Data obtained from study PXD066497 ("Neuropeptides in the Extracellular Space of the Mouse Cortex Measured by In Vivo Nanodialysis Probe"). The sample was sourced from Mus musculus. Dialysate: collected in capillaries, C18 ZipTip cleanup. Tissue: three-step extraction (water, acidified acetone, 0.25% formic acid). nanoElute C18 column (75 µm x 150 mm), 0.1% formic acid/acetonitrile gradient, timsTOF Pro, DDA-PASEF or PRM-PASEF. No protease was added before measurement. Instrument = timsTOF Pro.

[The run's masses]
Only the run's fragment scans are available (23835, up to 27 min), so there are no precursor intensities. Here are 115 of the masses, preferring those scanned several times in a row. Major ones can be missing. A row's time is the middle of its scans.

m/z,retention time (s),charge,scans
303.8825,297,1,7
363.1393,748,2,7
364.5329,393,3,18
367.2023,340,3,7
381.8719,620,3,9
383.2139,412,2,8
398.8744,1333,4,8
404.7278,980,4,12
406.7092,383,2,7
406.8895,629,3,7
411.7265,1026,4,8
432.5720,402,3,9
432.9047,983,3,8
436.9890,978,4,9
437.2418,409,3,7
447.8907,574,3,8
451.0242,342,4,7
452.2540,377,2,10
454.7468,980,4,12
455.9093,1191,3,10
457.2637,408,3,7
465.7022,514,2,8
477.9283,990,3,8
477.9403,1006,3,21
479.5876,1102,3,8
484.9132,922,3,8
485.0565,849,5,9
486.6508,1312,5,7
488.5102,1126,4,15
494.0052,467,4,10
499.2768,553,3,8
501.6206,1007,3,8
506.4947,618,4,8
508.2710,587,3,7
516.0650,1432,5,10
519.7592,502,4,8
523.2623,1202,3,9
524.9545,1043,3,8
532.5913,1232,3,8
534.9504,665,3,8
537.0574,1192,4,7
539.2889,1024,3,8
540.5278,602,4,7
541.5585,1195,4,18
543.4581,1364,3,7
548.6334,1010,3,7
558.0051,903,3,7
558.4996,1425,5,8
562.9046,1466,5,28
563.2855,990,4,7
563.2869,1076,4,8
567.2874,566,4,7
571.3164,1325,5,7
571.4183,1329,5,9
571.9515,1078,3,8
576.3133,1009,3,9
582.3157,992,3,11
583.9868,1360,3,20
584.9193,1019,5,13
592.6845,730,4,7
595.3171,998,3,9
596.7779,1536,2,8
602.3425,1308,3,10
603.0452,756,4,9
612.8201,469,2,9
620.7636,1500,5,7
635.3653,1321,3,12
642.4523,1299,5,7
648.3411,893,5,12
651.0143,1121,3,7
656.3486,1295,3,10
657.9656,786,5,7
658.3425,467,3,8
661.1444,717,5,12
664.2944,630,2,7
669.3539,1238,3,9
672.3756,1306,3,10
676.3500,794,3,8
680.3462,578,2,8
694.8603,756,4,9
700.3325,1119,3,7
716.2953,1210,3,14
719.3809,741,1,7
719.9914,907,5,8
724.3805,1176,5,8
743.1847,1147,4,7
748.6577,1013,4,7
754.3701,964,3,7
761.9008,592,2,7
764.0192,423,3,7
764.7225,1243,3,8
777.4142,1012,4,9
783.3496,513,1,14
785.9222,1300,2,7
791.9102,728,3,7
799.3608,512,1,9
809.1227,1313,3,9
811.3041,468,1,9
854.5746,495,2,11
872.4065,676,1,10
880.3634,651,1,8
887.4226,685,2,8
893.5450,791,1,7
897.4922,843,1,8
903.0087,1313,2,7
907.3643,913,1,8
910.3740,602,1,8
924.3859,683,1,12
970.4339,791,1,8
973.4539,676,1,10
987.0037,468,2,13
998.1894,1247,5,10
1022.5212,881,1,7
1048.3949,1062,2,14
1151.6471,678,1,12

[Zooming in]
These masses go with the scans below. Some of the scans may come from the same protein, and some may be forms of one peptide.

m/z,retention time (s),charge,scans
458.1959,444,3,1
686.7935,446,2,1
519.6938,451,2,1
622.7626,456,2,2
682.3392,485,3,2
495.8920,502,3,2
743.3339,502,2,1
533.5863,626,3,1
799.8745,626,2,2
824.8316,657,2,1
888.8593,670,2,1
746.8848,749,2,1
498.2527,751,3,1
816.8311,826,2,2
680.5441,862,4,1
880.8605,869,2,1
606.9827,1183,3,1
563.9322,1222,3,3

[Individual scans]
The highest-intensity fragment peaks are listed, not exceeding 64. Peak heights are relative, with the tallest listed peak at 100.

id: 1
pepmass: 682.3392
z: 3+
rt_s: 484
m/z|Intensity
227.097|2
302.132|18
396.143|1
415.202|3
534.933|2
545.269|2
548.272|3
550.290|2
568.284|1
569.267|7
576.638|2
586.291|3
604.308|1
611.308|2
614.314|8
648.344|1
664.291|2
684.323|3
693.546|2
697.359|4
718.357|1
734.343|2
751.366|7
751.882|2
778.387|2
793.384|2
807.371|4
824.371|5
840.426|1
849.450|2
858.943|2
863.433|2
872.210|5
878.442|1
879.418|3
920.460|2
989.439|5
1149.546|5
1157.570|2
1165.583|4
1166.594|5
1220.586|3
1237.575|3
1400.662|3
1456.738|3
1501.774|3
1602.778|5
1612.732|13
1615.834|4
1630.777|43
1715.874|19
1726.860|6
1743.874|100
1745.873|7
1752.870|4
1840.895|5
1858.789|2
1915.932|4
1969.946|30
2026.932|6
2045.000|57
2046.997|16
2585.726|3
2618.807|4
Call: ERAPDKQAAAQPHTEIPEG - 99%
Fragment annotation:
b16: 1743.87
prec: 2045.00
b15: 1630.78
b18: 1969.95
a16: 1715.87
y3: 302.13
b14++: 751.37
b5: 569.27
b16-NH3: 1726.86
b17: 1840.90
y11: 1149.55
b11: 1166.59
b15-NH3++: 807.37
b6: 697.36
y18: 1915.93
y12: 1220.59
b14: 1501.77
y8: 879.42
int. PDKQAA: 611.31
b16-H2O++: 863.43
b8-H2O: 878.44

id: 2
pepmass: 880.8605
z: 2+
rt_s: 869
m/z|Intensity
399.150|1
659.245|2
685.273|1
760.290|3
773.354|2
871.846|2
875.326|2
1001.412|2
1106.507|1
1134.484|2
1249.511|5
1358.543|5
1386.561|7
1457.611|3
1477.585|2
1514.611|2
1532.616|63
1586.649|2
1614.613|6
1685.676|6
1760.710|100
Call: [Acetyl]-ADPRQEFDTMEDHAG - 90%
Fragment annotation:
prec: 1760.71
y13: 1532.62
b14: 1685.68
y7: 760.29
int. PRQEFD: 773.35
y13-H2O: 1514.61
prec-H2O++: 871.85
b12: 1477.59
y6: 659.25
y8: 875.33

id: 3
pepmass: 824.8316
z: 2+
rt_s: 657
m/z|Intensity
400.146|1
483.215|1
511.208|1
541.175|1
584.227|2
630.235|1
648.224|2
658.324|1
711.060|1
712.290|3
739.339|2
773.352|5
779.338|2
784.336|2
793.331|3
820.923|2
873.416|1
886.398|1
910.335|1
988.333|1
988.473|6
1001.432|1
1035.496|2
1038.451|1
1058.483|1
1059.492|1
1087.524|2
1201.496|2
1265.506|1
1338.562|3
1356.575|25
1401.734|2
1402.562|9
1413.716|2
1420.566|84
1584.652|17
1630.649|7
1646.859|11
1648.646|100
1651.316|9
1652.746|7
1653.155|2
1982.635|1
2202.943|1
Call: [Acetyl]-ADPRQEFDTM[Oxidation]EDH - 99%
Fragment annotation:
prec: 1648.65
y11: 1420.57
y11-CH4SO: 1356.58
y11-H2O: 1402.56
int. PRQEFD: 773.35
y5: 648.22
y9++: 584.23
b6: 739.34
b8: 1001.43
b7: 886.40
y7: 910.34
y3: 400.15

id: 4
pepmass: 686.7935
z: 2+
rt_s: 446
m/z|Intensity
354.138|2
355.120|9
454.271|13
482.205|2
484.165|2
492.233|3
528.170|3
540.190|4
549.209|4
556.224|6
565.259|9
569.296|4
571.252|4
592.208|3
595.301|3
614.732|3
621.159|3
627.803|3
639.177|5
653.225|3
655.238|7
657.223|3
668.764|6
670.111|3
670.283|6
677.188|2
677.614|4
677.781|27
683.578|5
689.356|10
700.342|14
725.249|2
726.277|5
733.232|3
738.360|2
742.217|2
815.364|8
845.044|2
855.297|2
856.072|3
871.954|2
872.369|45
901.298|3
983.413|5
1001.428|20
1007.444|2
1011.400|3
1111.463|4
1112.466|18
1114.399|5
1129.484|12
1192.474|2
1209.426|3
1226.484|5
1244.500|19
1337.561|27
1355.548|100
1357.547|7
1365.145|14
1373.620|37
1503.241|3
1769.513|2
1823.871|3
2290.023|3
Call: QDQEGDMDHGLK - 99%
Fragment annotation:
y8: 872.37
prec-H2O++: 677.78
y9: 1001.43
y11: 1244.50
y10-NH3: 1112.47
y6: 700.34
y4: 454.27
y10: 1129.48
b3-NH3: 355.12
y10++: 565.26
y7: 815.36
b6-H2O: 655.24
y9-H2O: 983.41
b11: 1226.48
y5: 569.30
y10-H2O: 1111.46
b5-H2O: 540.19
b8-H2O: 901.30
b11-NH3: 1209.43
b4-NH3: 484.17
b3-H2O: 354.14

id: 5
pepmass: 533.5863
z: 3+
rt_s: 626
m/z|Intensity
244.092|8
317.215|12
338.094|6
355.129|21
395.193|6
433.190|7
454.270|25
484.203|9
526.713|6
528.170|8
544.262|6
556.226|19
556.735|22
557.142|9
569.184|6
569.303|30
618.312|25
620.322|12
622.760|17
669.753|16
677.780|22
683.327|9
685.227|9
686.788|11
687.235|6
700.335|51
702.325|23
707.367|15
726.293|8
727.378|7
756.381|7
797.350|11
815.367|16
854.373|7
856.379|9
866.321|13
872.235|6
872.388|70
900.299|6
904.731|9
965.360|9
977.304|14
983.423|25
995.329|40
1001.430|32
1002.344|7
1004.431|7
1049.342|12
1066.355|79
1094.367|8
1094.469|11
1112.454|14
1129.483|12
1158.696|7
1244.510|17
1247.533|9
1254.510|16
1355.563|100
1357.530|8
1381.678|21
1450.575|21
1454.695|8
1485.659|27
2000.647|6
Against scan 4, the neutral mass is about 226.16 Da heavier. Recurring here: that scan's y4, y5, y6, y7, y8, y9, y10 and y11.
Call: LLQDQEGDMDHGLK - 99%
Fragment annotation:
y8: 872.39
y6: 700.34
y9: 1001.43
y5: 569.30
y13: 1485.66
y9-H2O: 983.42
y4: 454.27
y10-NH3++: 556.74
y12-H2O++: 677.78
y11++: 622.76
y11: 1244.51
y7: 815.37
y10-NH3: 1112.45
y10: 1129.48
y3: 317.22
y7-H2O: 797.35
y12++: 686.79
int. QD: 244.09
y8-H2O: 854.37

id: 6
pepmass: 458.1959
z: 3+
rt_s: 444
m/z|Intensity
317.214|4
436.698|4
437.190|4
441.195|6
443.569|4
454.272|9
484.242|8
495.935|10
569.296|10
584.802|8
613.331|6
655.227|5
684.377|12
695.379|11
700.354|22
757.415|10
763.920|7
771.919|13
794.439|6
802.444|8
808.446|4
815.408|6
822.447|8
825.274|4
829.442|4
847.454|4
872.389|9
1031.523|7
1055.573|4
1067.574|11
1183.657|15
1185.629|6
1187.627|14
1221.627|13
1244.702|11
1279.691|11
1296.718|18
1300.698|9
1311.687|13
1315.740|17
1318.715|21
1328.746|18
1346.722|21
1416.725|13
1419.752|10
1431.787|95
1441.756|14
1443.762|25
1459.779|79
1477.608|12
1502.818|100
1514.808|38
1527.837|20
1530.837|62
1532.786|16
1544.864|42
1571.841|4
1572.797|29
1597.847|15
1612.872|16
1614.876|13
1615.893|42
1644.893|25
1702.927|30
The same neutral mass as scan 4, at another charge and at about the same time. Shared peaks include that scan's y4, y5, y6 and y8.
Call: QDQEGDMDHGLK - 90%
Fragment annotation:
y6: 700.35
y5: 569.30
y4: 454.27
y8: 872.39
b6-H2O: 655.23
y8++: 436.70
y3: 317.21

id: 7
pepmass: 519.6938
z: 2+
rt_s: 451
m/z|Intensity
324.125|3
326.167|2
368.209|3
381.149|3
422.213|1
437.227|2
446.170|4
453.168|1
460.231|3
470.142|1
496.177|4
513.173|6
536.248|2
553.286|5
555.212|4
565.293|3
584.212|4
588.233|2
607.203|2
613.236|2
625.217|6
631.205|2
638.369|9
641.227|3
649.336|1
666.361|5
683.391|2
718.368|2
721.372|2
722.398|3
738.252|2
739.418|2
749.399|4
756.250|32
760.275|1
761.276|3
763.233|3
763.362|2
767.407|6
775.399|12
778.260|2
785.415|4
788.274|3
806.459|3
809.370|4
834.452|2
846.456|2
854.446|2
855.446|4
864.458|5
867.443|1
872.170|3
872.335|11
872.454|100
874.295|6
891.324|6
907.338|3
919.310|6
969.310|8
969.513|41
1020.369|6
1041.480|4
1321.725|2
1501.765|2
Call: MEDHAGDYT - 90%
Fragment annotation:
b7: 756.25
a8: 891.32
b4: 513.17
b8: 919.31
b5: 584.21
y8: 907.34
b6: 641.23
a6: 613.24
b7-H2O: 738.25
y7-H2O: 760.28

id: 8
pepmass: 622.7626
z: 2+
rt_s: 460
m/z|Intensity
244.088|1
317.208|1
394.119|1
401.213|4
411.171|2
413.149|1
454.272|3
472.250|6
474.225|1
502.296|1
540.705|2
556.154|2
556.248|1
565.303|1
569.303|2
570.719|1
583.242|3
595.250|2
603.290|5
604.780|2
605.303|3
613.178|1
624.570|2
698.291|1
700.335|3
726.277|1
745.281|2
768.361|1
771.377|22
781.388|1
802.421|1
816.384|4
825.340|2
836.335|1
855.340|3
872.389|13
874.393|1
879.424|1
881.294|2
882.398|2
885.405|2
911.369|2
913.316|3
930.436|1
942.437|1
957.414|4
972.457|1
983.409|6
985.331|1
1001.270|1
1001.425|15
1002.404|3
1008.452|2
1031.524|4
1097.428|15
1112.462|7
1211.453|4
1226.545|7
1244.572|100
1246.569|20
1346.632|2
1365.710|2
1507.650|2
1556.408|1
Compared with scan 6, the neutral mass is about 128.06 Da lighter. The peaks in common include that scan's y4, y5 and y8.
Call: DQEGDMDHGLK - 99%
Fragment annotation:
y9: 1001.43
y8: 872.39
y10-NH3: 1112.46
y9-H2O: 983.41
y4: 454.27
y6: 700.34
y5: 569.30
b10-H2O++: 540.71
y10-H2O++: 556.25
b9: 985.33
b2: 244.09

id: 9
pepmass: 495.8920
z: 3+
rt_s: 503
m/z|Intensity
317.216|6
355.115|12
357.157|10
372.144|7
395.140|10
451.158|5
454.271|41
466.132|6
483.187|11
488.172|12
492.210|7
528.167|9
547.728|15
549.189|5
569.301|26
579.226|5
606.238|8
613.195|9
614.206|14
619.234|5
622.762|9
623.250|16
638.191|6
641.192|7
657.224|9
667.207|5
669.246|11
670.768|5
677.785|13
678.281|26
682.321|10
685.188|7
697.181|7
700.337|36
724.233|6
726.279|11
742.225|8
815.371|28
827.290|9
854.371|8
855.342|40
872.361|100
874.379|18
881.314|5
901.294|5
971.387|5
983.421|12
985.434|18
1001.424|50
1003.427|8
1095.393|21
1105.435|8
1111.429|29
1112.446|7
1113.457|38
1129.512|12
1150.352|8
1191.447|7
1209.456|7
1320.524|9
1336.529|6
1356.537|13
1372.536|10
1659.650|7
Relative to scan 4, the neutral mass is about 113.08 Da heavier. The peaks in common include scan 4's y4, y5, y6, y7 and y9.
Call: LQDQEGDMDHGLK - 99%
Fragment annotation:
y9: 1001.42
y4: 454.27
y6: 700.34
y7: 815.37
y12-NH3++: 678.28
y5: 569.30
y12-H2O++: 677.79
y9-H2O: 983.42
y10: 1129.51
y6-H2O: 682.32
y11++: 622.76
y8-H2O: 854.37
y9-H2O++: 492.21
y10-NH3: 1112.45
b11-NH3: 1209.46
y3: 317.22

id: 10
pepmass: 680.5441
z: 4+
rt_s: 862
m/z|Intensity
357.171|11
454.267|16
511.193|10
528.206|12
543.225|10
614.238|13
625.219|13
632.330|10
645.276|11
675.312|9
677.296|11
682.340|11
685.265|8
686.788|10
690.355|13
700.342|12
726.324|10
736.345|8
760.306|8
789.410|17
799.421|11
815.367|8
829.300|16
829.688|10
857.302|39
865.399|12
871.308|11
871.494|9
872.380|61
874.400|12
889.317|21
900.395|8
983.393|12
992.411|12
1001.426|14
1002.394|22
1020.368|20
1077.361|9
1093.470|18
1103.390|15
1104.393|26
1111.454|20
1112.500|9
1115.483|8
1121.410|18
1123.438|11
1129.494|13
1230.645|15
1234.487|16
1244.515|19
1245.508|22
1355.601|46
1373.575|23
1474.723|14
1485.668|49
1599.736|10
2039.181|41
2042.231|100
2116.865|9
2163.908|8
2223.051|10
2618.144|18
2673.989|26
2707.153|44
Against scan 5, this peptide measures about 1120.41 Da heavier. The peaks in common include that scan's y6, y7, y8, y9, y10, y11, y12++ and y13.
Call: TMEDHAGDYTLLQDQEGDMDHGLK - 99%
Fragment annotation:
y8: 872.38
y13: 1485.67
b8: 857.30
y11 isotope: 1245.51
b9: 1020.37
y11: 1244.52
b10: 1121.41
y23: 2618.14
b11: 1234.49
y4: 454.27
b10-H2O: 1103.39
y9: 1001.43
y11-NH3++: 614.24
y10: 1129.49
y6: 700.34
y6-H2O: 682.34
y12++: 686.79
y22+++: 829.69
y7: 815.37
b6: 685.27

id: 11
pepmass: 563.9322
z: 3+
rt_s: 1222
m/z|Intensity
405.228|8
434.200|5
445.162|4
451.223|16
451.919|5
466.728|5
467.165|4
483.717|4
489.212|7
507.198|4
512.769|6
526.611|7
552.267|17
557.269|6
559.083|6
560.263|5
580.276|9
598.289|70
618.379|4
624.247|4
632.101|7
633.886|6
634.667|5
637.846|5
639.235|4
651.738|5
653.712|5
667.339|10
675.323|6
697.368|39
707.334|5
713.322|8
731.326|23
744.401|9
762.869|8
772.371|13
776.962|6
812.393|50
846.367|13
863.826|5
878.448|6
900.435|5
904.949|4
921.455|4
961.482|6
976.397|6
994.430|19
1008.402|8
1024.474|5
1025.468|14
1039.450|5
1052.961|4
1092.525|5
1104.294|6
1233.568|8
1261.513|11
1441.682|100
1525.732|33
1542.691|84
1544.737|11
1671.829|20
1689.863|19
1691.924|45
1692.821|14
Call: FTFRNPDDVFREF - 90%
Fragment annotation:
y11: 1441.68
y4: 598.29
y6: 812.39
y5: 697.37
y12-NH3: 1525.73
y3: 451.22
b12++: 762.87
b8-NH3: 976.40
b9: 1092.53
y8: 1024.47
y3-NH3: 434.20

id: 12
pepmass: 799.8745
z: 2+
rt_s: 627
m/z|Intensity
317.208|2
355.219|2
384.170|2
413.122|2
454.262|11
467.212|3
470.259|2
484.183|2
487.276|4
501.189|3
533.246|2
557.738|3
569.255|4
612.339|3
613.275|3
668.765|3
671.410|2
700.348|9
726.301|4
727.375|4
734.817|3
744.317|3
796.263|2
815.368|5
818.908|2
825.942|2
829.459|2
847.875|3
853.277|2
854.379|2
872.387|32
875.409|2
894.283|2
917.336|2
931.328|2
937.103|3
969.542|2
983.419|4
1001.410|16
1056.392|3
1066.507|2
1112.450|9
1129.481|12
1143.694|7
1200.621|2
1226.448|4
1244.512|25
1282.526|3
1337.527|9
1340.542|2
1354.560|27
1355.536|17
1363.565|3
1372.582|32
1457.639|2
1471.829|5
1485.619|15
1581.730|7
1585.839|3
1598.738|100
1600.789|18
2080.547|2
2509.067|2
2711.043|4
Same neutral mass as scan 5, at another charge and at about the same time. The peaks in common include that scan's y6, y7, y8, y10 and y11.
Call: LLQDQEGDMDHGLK - 99%
Fragment annotation:
prec: 1598.74
y8: 872.39
y12: 1372.58
y12-H2O: 1354.56
y11: 1244.51
y12-NH3: 1355.54
y10: 1129.48
y6: 700.35
y10-NH3: 1112.45
y7: 815.37
b6: 727.38
y9-H2O: 983.42
b11: 1282.53
y13-NH3++: 734.82
int. QDQE: 501.19
b4: 470.26
y8-H2O: 854.38

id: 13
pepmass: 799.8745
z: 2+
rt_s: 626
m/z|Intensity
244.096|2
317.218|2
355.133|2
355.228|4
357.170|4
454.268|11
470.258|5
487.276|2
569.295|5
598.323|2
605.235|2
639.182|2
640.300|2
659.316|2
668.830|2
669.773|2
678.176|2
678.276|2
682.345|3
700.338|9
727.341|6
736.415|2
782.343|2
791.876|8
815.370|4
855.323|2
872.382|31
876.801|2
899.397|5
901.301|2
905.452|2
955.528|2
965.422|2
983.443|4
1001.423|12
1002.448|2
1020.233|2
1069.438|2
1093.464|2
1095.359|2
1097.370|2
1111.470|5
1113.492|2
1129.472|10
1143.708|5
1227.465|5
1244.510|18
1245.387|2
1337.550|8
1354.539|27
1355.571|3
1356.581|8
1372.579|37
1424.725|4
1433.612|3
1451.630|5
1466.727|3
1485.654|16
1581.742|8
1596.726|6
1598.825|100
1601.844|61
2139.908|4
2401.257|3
The same precursor as scan 12 and at about the same time. Shared peaks include scan 12's b4, y6, y7, y8, y10, y11 and y12.
Call: LLQDQEGDMDHGLK - 99%
Fragment annotation:
y12: 1372.58
y8: 872.38
y12-H2O: 1354.54
y11: 1244.51
y13: 1485.65
y9: 1001.42
y4: 454.27
y10: 1129.47
y6: 700.34
b6: 727.34
y5: 569.30
y11-NH3: 1227.47
b4: 470.26
b8: 899.40
y10-H2O: 1111.47
b3: 355.23
y9-H2O: 983.44
y7: 815.37
y6-H2O: 682.35
y12-NH3: 1355.57
b5: 598.32
y12-NH3++: 678.28
y3: 317.22

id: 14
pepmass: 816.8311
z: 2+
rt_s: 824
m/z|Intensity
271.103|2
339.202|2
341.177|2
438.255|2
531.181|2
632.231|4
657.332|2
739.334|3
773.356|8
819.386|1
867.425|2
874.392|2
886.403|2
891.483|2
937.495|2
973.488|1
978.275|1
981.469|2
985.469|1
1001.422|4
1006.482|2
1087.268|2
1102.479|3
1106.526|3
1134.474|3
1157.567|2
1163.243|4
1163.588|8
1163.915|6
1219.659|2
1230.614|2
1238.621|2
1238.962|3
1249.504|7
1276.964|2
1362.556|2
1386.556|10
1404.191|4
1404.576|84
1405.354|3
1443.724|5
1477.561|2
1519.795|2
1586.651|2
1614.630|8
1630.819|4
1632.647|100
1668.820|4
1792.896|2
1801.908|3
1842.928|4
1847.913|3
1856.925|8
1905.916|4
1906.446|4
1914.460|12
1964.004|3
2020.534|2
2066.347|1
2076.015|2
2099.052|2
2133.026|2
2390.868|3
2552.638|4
Against scan 3, this peptide measures about 16.00 Da lighter. The peaks in common include that scan's b6, b7 and b8. Moved by the same mass: scan 3's y5 to 632.23, y11 to 1404.58.
Call: [Acetyl]-ADPRQEFDTMEDH - 99%
Fragment annotation:
prec: 1632.65
y11: 1404.58
y11-H2O: 1386.56
int. PRQEFD: 773.36
b8: 1001.42
y5: 632.23
b6: 739.33
b9: 1102.48
b7: 886.40
b11: 1362.56
b12: 1477.56
y4: 531.18
y2: 271.10

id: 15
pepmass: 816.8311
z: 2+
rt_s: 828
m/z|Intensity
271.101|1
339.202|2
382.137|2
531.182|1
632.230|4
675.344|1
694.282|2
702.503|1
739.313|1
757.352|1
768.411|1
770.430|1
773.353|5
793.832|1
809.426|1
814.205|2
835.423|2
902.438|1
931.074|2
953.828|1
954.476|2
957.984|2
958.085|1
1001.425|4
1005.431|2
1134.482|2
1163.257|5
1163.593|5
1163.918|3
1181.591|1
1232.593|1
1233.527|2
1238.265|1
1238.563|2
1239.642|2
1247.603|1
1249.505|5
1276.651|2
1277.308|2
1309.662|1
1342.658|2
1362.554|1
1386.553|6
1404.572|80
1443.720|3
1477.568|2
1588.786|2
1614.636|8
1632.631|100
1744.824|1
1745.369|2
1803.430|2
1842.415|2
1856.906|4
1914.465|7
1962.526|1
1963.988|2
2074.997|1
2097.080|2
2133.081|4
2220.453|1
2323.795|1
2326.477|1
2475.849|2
Same precursor as scan 14 and at about the same time. Shared peaks include that scan's b8, b11, b12, y2, y4, y5 and y11.
Call: [Acetyl]-ADPRQEFDTMEDH - 98%
Fragment annotation:
y11: 1404.57
y11-H2O: 1386.55
int. PRQEFD: 773.35
b8: 1001.43
y5: 632.23
b12: 1477.57
y11-NH3++: 694.28
y3-H2O: 382.14
b11: 1362.55
y2: 271.10
y4: 531.18

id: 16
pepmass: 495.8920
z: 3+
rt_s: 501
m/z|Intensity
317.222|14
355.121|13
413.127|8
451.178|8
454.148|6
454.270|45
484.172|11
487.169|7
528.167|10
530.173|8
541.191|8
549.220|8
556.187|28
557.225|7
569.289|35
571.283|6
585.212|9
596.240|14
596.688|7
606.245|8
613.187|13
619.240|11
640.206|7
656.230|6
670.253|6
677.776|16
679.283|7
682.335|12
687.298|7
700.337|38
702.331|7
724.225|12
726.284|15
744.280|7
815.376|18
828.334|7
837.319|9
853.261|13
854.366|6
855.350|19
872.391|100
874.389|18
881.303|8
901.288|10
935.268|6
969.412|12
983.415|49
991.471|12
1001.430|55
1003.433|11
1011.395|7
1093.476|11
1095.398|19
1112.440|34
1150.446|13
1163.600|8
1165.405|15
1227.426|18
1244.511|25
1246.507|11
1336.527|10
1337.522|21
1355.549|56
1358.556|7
Same precursor as scan 9 and at about the same time. The peaks in common include that scan's y3, y4, y6, y7 and y9.
Call: LQDQEGDMDHGLK - 99%
Fragment annotation:
y8: 872.39
y12-NH3: 1355.55
y9: 1001.43
y9-H2O: 983.42
y4: 454.27
y6: 700.34
y10-NH3: 1112.44
y11: 1244.51
y8-NH3: 855.35
y7: 815.38
y12-H2O++: 677.78
y3: 317.22
y6-H2O: 682.34
y8-H2O: 854.37

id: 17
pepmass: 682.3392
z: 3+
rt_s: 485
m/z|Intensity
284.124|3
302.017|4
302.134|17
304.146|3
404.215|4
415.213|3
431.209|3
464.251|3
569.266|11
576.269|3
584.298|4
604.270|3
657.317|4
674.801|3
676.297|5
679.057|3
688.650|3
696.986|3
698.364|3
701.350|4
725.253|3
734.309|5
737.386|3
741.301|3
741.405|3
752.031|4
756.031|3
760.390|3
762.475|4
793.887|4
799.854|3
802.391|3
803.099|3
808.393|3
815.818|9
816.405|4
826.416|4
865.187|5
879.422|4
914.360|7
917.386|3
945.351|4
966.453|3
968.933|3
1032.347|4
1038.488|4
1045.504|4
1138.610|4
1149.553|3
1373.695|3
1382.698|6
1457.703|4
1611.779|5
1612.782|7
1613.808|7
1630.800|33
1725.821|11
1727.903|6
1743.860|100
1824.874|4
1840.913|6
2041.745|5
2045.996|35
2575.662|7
Same precursor as scan 1 and at about the same time. The peaks in common include that scan's b5, b15, b16, b17, y3, y8 and y11.
Call: ERAPDKQAAAQPHTEIPEG - 90%
Fragment annotation:
b16: 1743.86
b15: 1630.80
y3: 302.13
b5: 569.27
b15-H2O: 1612.78
b13-H2O: 1382.70
b17: 1840.91
y8: 879.42
b7-H2O++: 404.22
b7-NH3: 808.39
y11: 1149.55
y3-H2O: 284.12
y4: 415.21
y8-H2O++: 431.21

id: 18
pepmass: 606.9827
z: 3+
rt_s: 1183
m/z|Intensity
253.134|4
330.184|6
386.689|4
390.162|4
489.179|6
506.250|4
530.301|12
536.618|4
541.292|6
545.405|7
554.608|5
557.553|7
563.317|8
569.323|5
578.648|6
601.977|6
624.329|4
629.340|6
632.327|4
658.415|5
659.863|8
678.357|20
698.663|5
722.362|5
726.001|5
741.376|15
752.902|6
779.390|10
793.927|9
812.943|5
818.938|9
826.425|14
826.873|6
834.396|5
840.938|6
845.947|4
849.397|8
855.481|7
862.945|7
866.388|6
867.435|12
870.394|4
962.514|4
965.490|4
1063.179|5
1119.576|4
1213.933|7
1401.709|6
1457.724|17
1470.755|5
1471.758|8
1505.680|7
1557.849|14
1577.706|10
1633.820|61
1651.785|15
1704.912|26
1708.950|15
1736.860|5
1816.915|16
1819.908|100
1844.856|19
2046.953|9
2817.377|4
Call: no reliable match

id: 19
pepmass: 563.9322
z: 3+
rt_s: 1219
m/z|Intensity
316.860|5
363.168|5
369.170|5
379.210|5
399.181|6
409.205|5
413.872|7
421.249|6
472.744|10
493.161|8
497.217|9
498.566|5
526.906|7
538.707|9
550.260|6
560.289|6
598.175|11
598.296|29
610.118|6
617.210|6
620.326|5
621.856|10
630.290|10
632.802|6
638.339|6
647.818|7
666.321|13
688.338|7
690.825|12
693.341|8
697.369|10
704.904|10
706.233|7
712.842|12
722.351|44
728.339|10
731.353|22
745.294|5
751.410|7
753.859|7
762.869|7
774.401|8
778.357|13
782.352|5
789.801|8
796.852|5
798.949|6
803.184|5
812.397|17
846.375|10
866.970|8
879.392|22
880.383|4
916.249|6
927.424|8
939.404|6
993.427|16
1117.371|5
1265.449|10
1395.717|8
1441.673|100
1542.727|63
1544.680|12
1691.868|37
Same precursor as scan 11 and at about the same time. Shared peaks include that scan's b12++, y4, y5, y6 and y11.
Call: FTFRNPDDVFREF - 90%
Fragment annotation:
y11: 1441.67
y12: 1542.73
y4: 598.30
y6: 812.40
b8: 993.43
y11-NH3++: 712.84
y5: 697.37
b8++: 497.22
y7: 927.42
y10++: 647.82
b12++: 762.87
b12-H2O++: 753.86

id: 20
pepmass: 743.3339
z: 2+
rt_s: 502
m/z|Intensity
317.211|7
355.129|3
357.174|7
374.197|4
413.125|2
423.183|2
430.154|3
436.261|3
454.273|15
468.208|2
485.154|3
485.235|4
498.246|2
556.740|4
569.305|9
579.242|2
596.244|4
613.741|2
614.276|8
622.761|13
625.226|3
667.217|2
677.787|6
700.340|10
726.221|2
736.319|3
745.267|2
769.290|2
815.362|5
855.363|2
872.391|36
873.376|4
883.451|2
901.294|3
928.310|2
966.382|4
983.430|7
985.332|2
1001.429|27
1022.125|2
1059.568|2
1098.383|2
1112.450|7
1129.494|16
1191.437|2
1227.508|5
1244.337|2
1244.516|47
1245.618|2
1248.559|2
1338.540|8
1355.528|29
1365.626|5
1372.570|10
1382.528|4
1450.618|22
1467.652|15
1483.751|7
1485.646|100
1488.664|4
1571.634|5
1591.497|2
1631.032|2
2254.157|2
Same neutral mass as scan 9, at another charge and at about the same time. The peaks in common include scan 9's y4, y5, y6, y7, y9, y10 and y11++.
Call: LQDQEGDMDHGLK - 99%
Fragment annotation:
y11: 1244.52
y8: 872.39
y12-NH3: 1355.53
y9: 1001.43
y10: 1129.49
y4: 454.27
y11++: 622.76
y12: 1372.57
y6: 700.34
y5: 569.31
b5: 614.28
b3: 357.17
y10-NH3: 1112.45
y9-H2O: 983.43
y12-H2O++: 677.79
y7: 815.36
y11-NH3: 1227.51
b4: 485.24
y10-NH3++: 556.74
int. DQEG: 430.15
b4-NH3: 468.21
b7-NH3: 769.29
y8-NH3: 855.36
b11++: 613.74

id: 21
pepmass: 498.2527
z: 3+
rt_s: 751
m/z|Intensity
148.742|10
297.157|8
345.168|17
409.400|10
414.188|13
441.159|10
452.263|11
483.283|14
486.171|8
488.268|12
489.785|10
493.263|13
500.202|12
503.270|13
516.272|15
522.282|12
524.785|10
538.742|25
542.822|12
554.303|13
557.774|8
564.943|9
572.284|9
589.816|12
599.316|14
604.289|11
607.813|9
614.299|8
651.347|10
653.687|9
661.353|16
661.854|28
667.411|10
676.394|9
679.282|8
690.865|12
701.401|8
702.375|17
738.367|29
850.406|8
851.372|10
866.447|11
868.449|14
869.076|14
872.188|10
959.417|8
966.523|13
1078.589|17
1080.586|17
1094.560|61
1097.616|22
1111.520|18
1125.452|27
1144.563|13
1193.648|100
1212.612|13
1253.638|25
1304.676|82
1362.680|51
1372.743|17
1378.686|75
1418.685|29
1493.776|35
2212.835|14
Call: GGGQVEVKSEKLDF - 90%
Fragment annotation:
y10: 1193.65
y11-NH3: 1304.68
y9: 1094.56
y6: 738.37
y11++: 661.35
y4: 522.28
y7: 866.45
y5: 651.35

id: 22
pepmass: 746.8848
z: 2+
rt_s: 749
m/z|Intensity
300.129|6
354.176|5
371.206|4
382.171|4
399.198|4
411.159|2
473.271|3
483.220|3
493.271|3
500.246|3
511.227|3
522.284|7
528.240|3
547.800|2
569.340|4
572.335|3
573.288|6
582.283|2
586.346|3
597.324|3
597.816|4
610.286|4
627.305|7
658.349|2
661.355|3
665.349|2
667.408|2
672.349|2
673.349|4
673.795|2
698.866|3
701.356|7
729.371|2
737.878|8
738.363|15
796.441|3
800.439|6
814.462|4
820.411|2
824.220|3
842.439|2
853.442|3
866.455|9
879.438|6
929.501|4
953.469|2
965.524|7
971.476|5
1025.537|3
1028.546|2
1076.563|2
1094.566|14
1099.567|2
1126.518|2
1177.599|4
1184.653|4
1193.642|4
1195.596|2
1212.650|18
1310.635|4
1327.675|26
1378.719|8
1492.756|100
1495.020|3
The same neutral mass as scan 21, at another charge and at about the same time. The peaks in common include scan 21's y4, y6, y7, y9, y10 and y11++.
Call: GGGQVEVKSEKLDF - 99%
Fragment annotation:
prec: 1492.76
b13: 1327.68
b12: 1212.65
y6: 738.36
y9: 1094.57
y7: 866.46
y12: 1378.72
prec-H2O++: 737.88
y4: 522.28
y8: 965.52
b7: 627.31
b4: 300.13
b10: 971.48
a12: 1184.65
b5-NH3: 382.17
b13-NH3: 1310.64
b12-H2O++: 597.82
b5: 399.20
b7-NH3: 610.29
y10: 1193.64
y10++: 597.32
int. KSEK: 473.27
b6: 528.24
a6: 500.25
y11++: 661.36
b11: 1099.57
b10-H2O: 953.47
b9: 842.44
y9-H2O: 1076.56

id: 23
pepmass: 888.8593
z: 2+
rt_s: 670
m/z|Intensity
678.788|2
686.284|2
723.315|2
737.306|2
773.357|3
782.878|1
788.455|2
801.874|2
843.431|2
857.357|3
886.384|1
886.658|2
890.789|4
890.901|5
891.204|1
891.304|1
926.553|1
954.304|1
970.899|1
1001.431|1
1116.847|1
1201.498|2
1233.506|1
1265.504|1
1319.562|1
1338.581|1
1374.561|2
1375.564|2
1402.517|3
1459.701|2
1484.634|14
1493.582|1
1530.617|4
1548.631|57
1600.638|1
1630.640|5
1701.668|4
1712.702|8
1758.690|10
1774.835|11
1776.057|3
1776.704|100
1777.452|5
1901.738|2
Against scan 2, the neutral mass is about 16.00 Da heavier. Shifted by that mass: that scan's b12 to 1493.58, b14 to 1701.67, y8 to 891.30, y13 to 1548.63.
Call: [Acetyl]-ADPRQEFDTM[Oxidation]EDHAG - 90%
Fragment annotation:
prec: 1776.70
y13: 1548.63
y13-CH4SO: 1484.63
b13: 1630.64
b14: 1701.67
y13-H2O: 1530.62
int. PRQEFD: 773.36
y8: 891.30
b8: 1001.43
b12: 1493.58

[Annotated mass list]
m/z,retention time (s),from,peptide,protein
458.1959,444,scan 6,QDQEGDMDHGLK,Mapt
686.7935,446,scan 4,QDQEGDMDHGLK,Mapt
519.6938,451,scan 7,MEDHAGDYT,Mapt
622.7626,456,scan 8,DQEGDMDHGLK,Mapt
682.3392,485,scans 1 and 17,ERAPDKQAAAQPHTEIPEG,Mapt
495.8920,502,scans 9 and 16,LQDQEGDMDHGLK,Mapt
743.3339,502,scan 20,LQDQEGDMDHGLK,Mapt
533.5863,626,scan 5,LLQDQEGDMDHGLK,Mapt
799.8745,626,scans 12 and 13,LLQDQEGDMDHGLK,Mapt
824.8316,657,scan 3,[Acetyl]-ADPRQEFDTM[Oxidation]EDH,Mapt
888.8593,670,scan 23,[Acetyl]-ADPRQEFDTM[Oxidation]EDHAG,Mapt
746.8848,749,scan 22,GGGQVEVKSEKLDF,Mapt
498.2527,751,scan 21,GGGQVEVKSEKLDF,Mapt
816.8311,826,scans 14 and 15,[Acetyl]-ADPRQEFDTMEDH,Mapt
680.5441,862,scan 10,TMEDHAGDYTLLQDQEGDMDHGLK,Mapt
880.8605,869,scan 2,[Acetyl]-ADPRQEFDTMEDHAG,Mapt
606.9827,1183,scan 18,unassigned,-
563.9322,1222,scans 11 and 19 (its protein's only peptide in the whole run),FTFRNPDDVFREF,Dnajb6 (rests on one peptide)

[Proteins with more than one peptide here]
- Scans 1, 2, 3, 4, 5, 6, 7, 8, 9, 10, 12, 13, 14, 15, 16, 17, 20, 21, 22 and 23: 10 peptides of Microtubule-associated protein tau (Mapt, P10637). These scans cover residues 2-33, 71-89 and 625-638 of its 733 residues.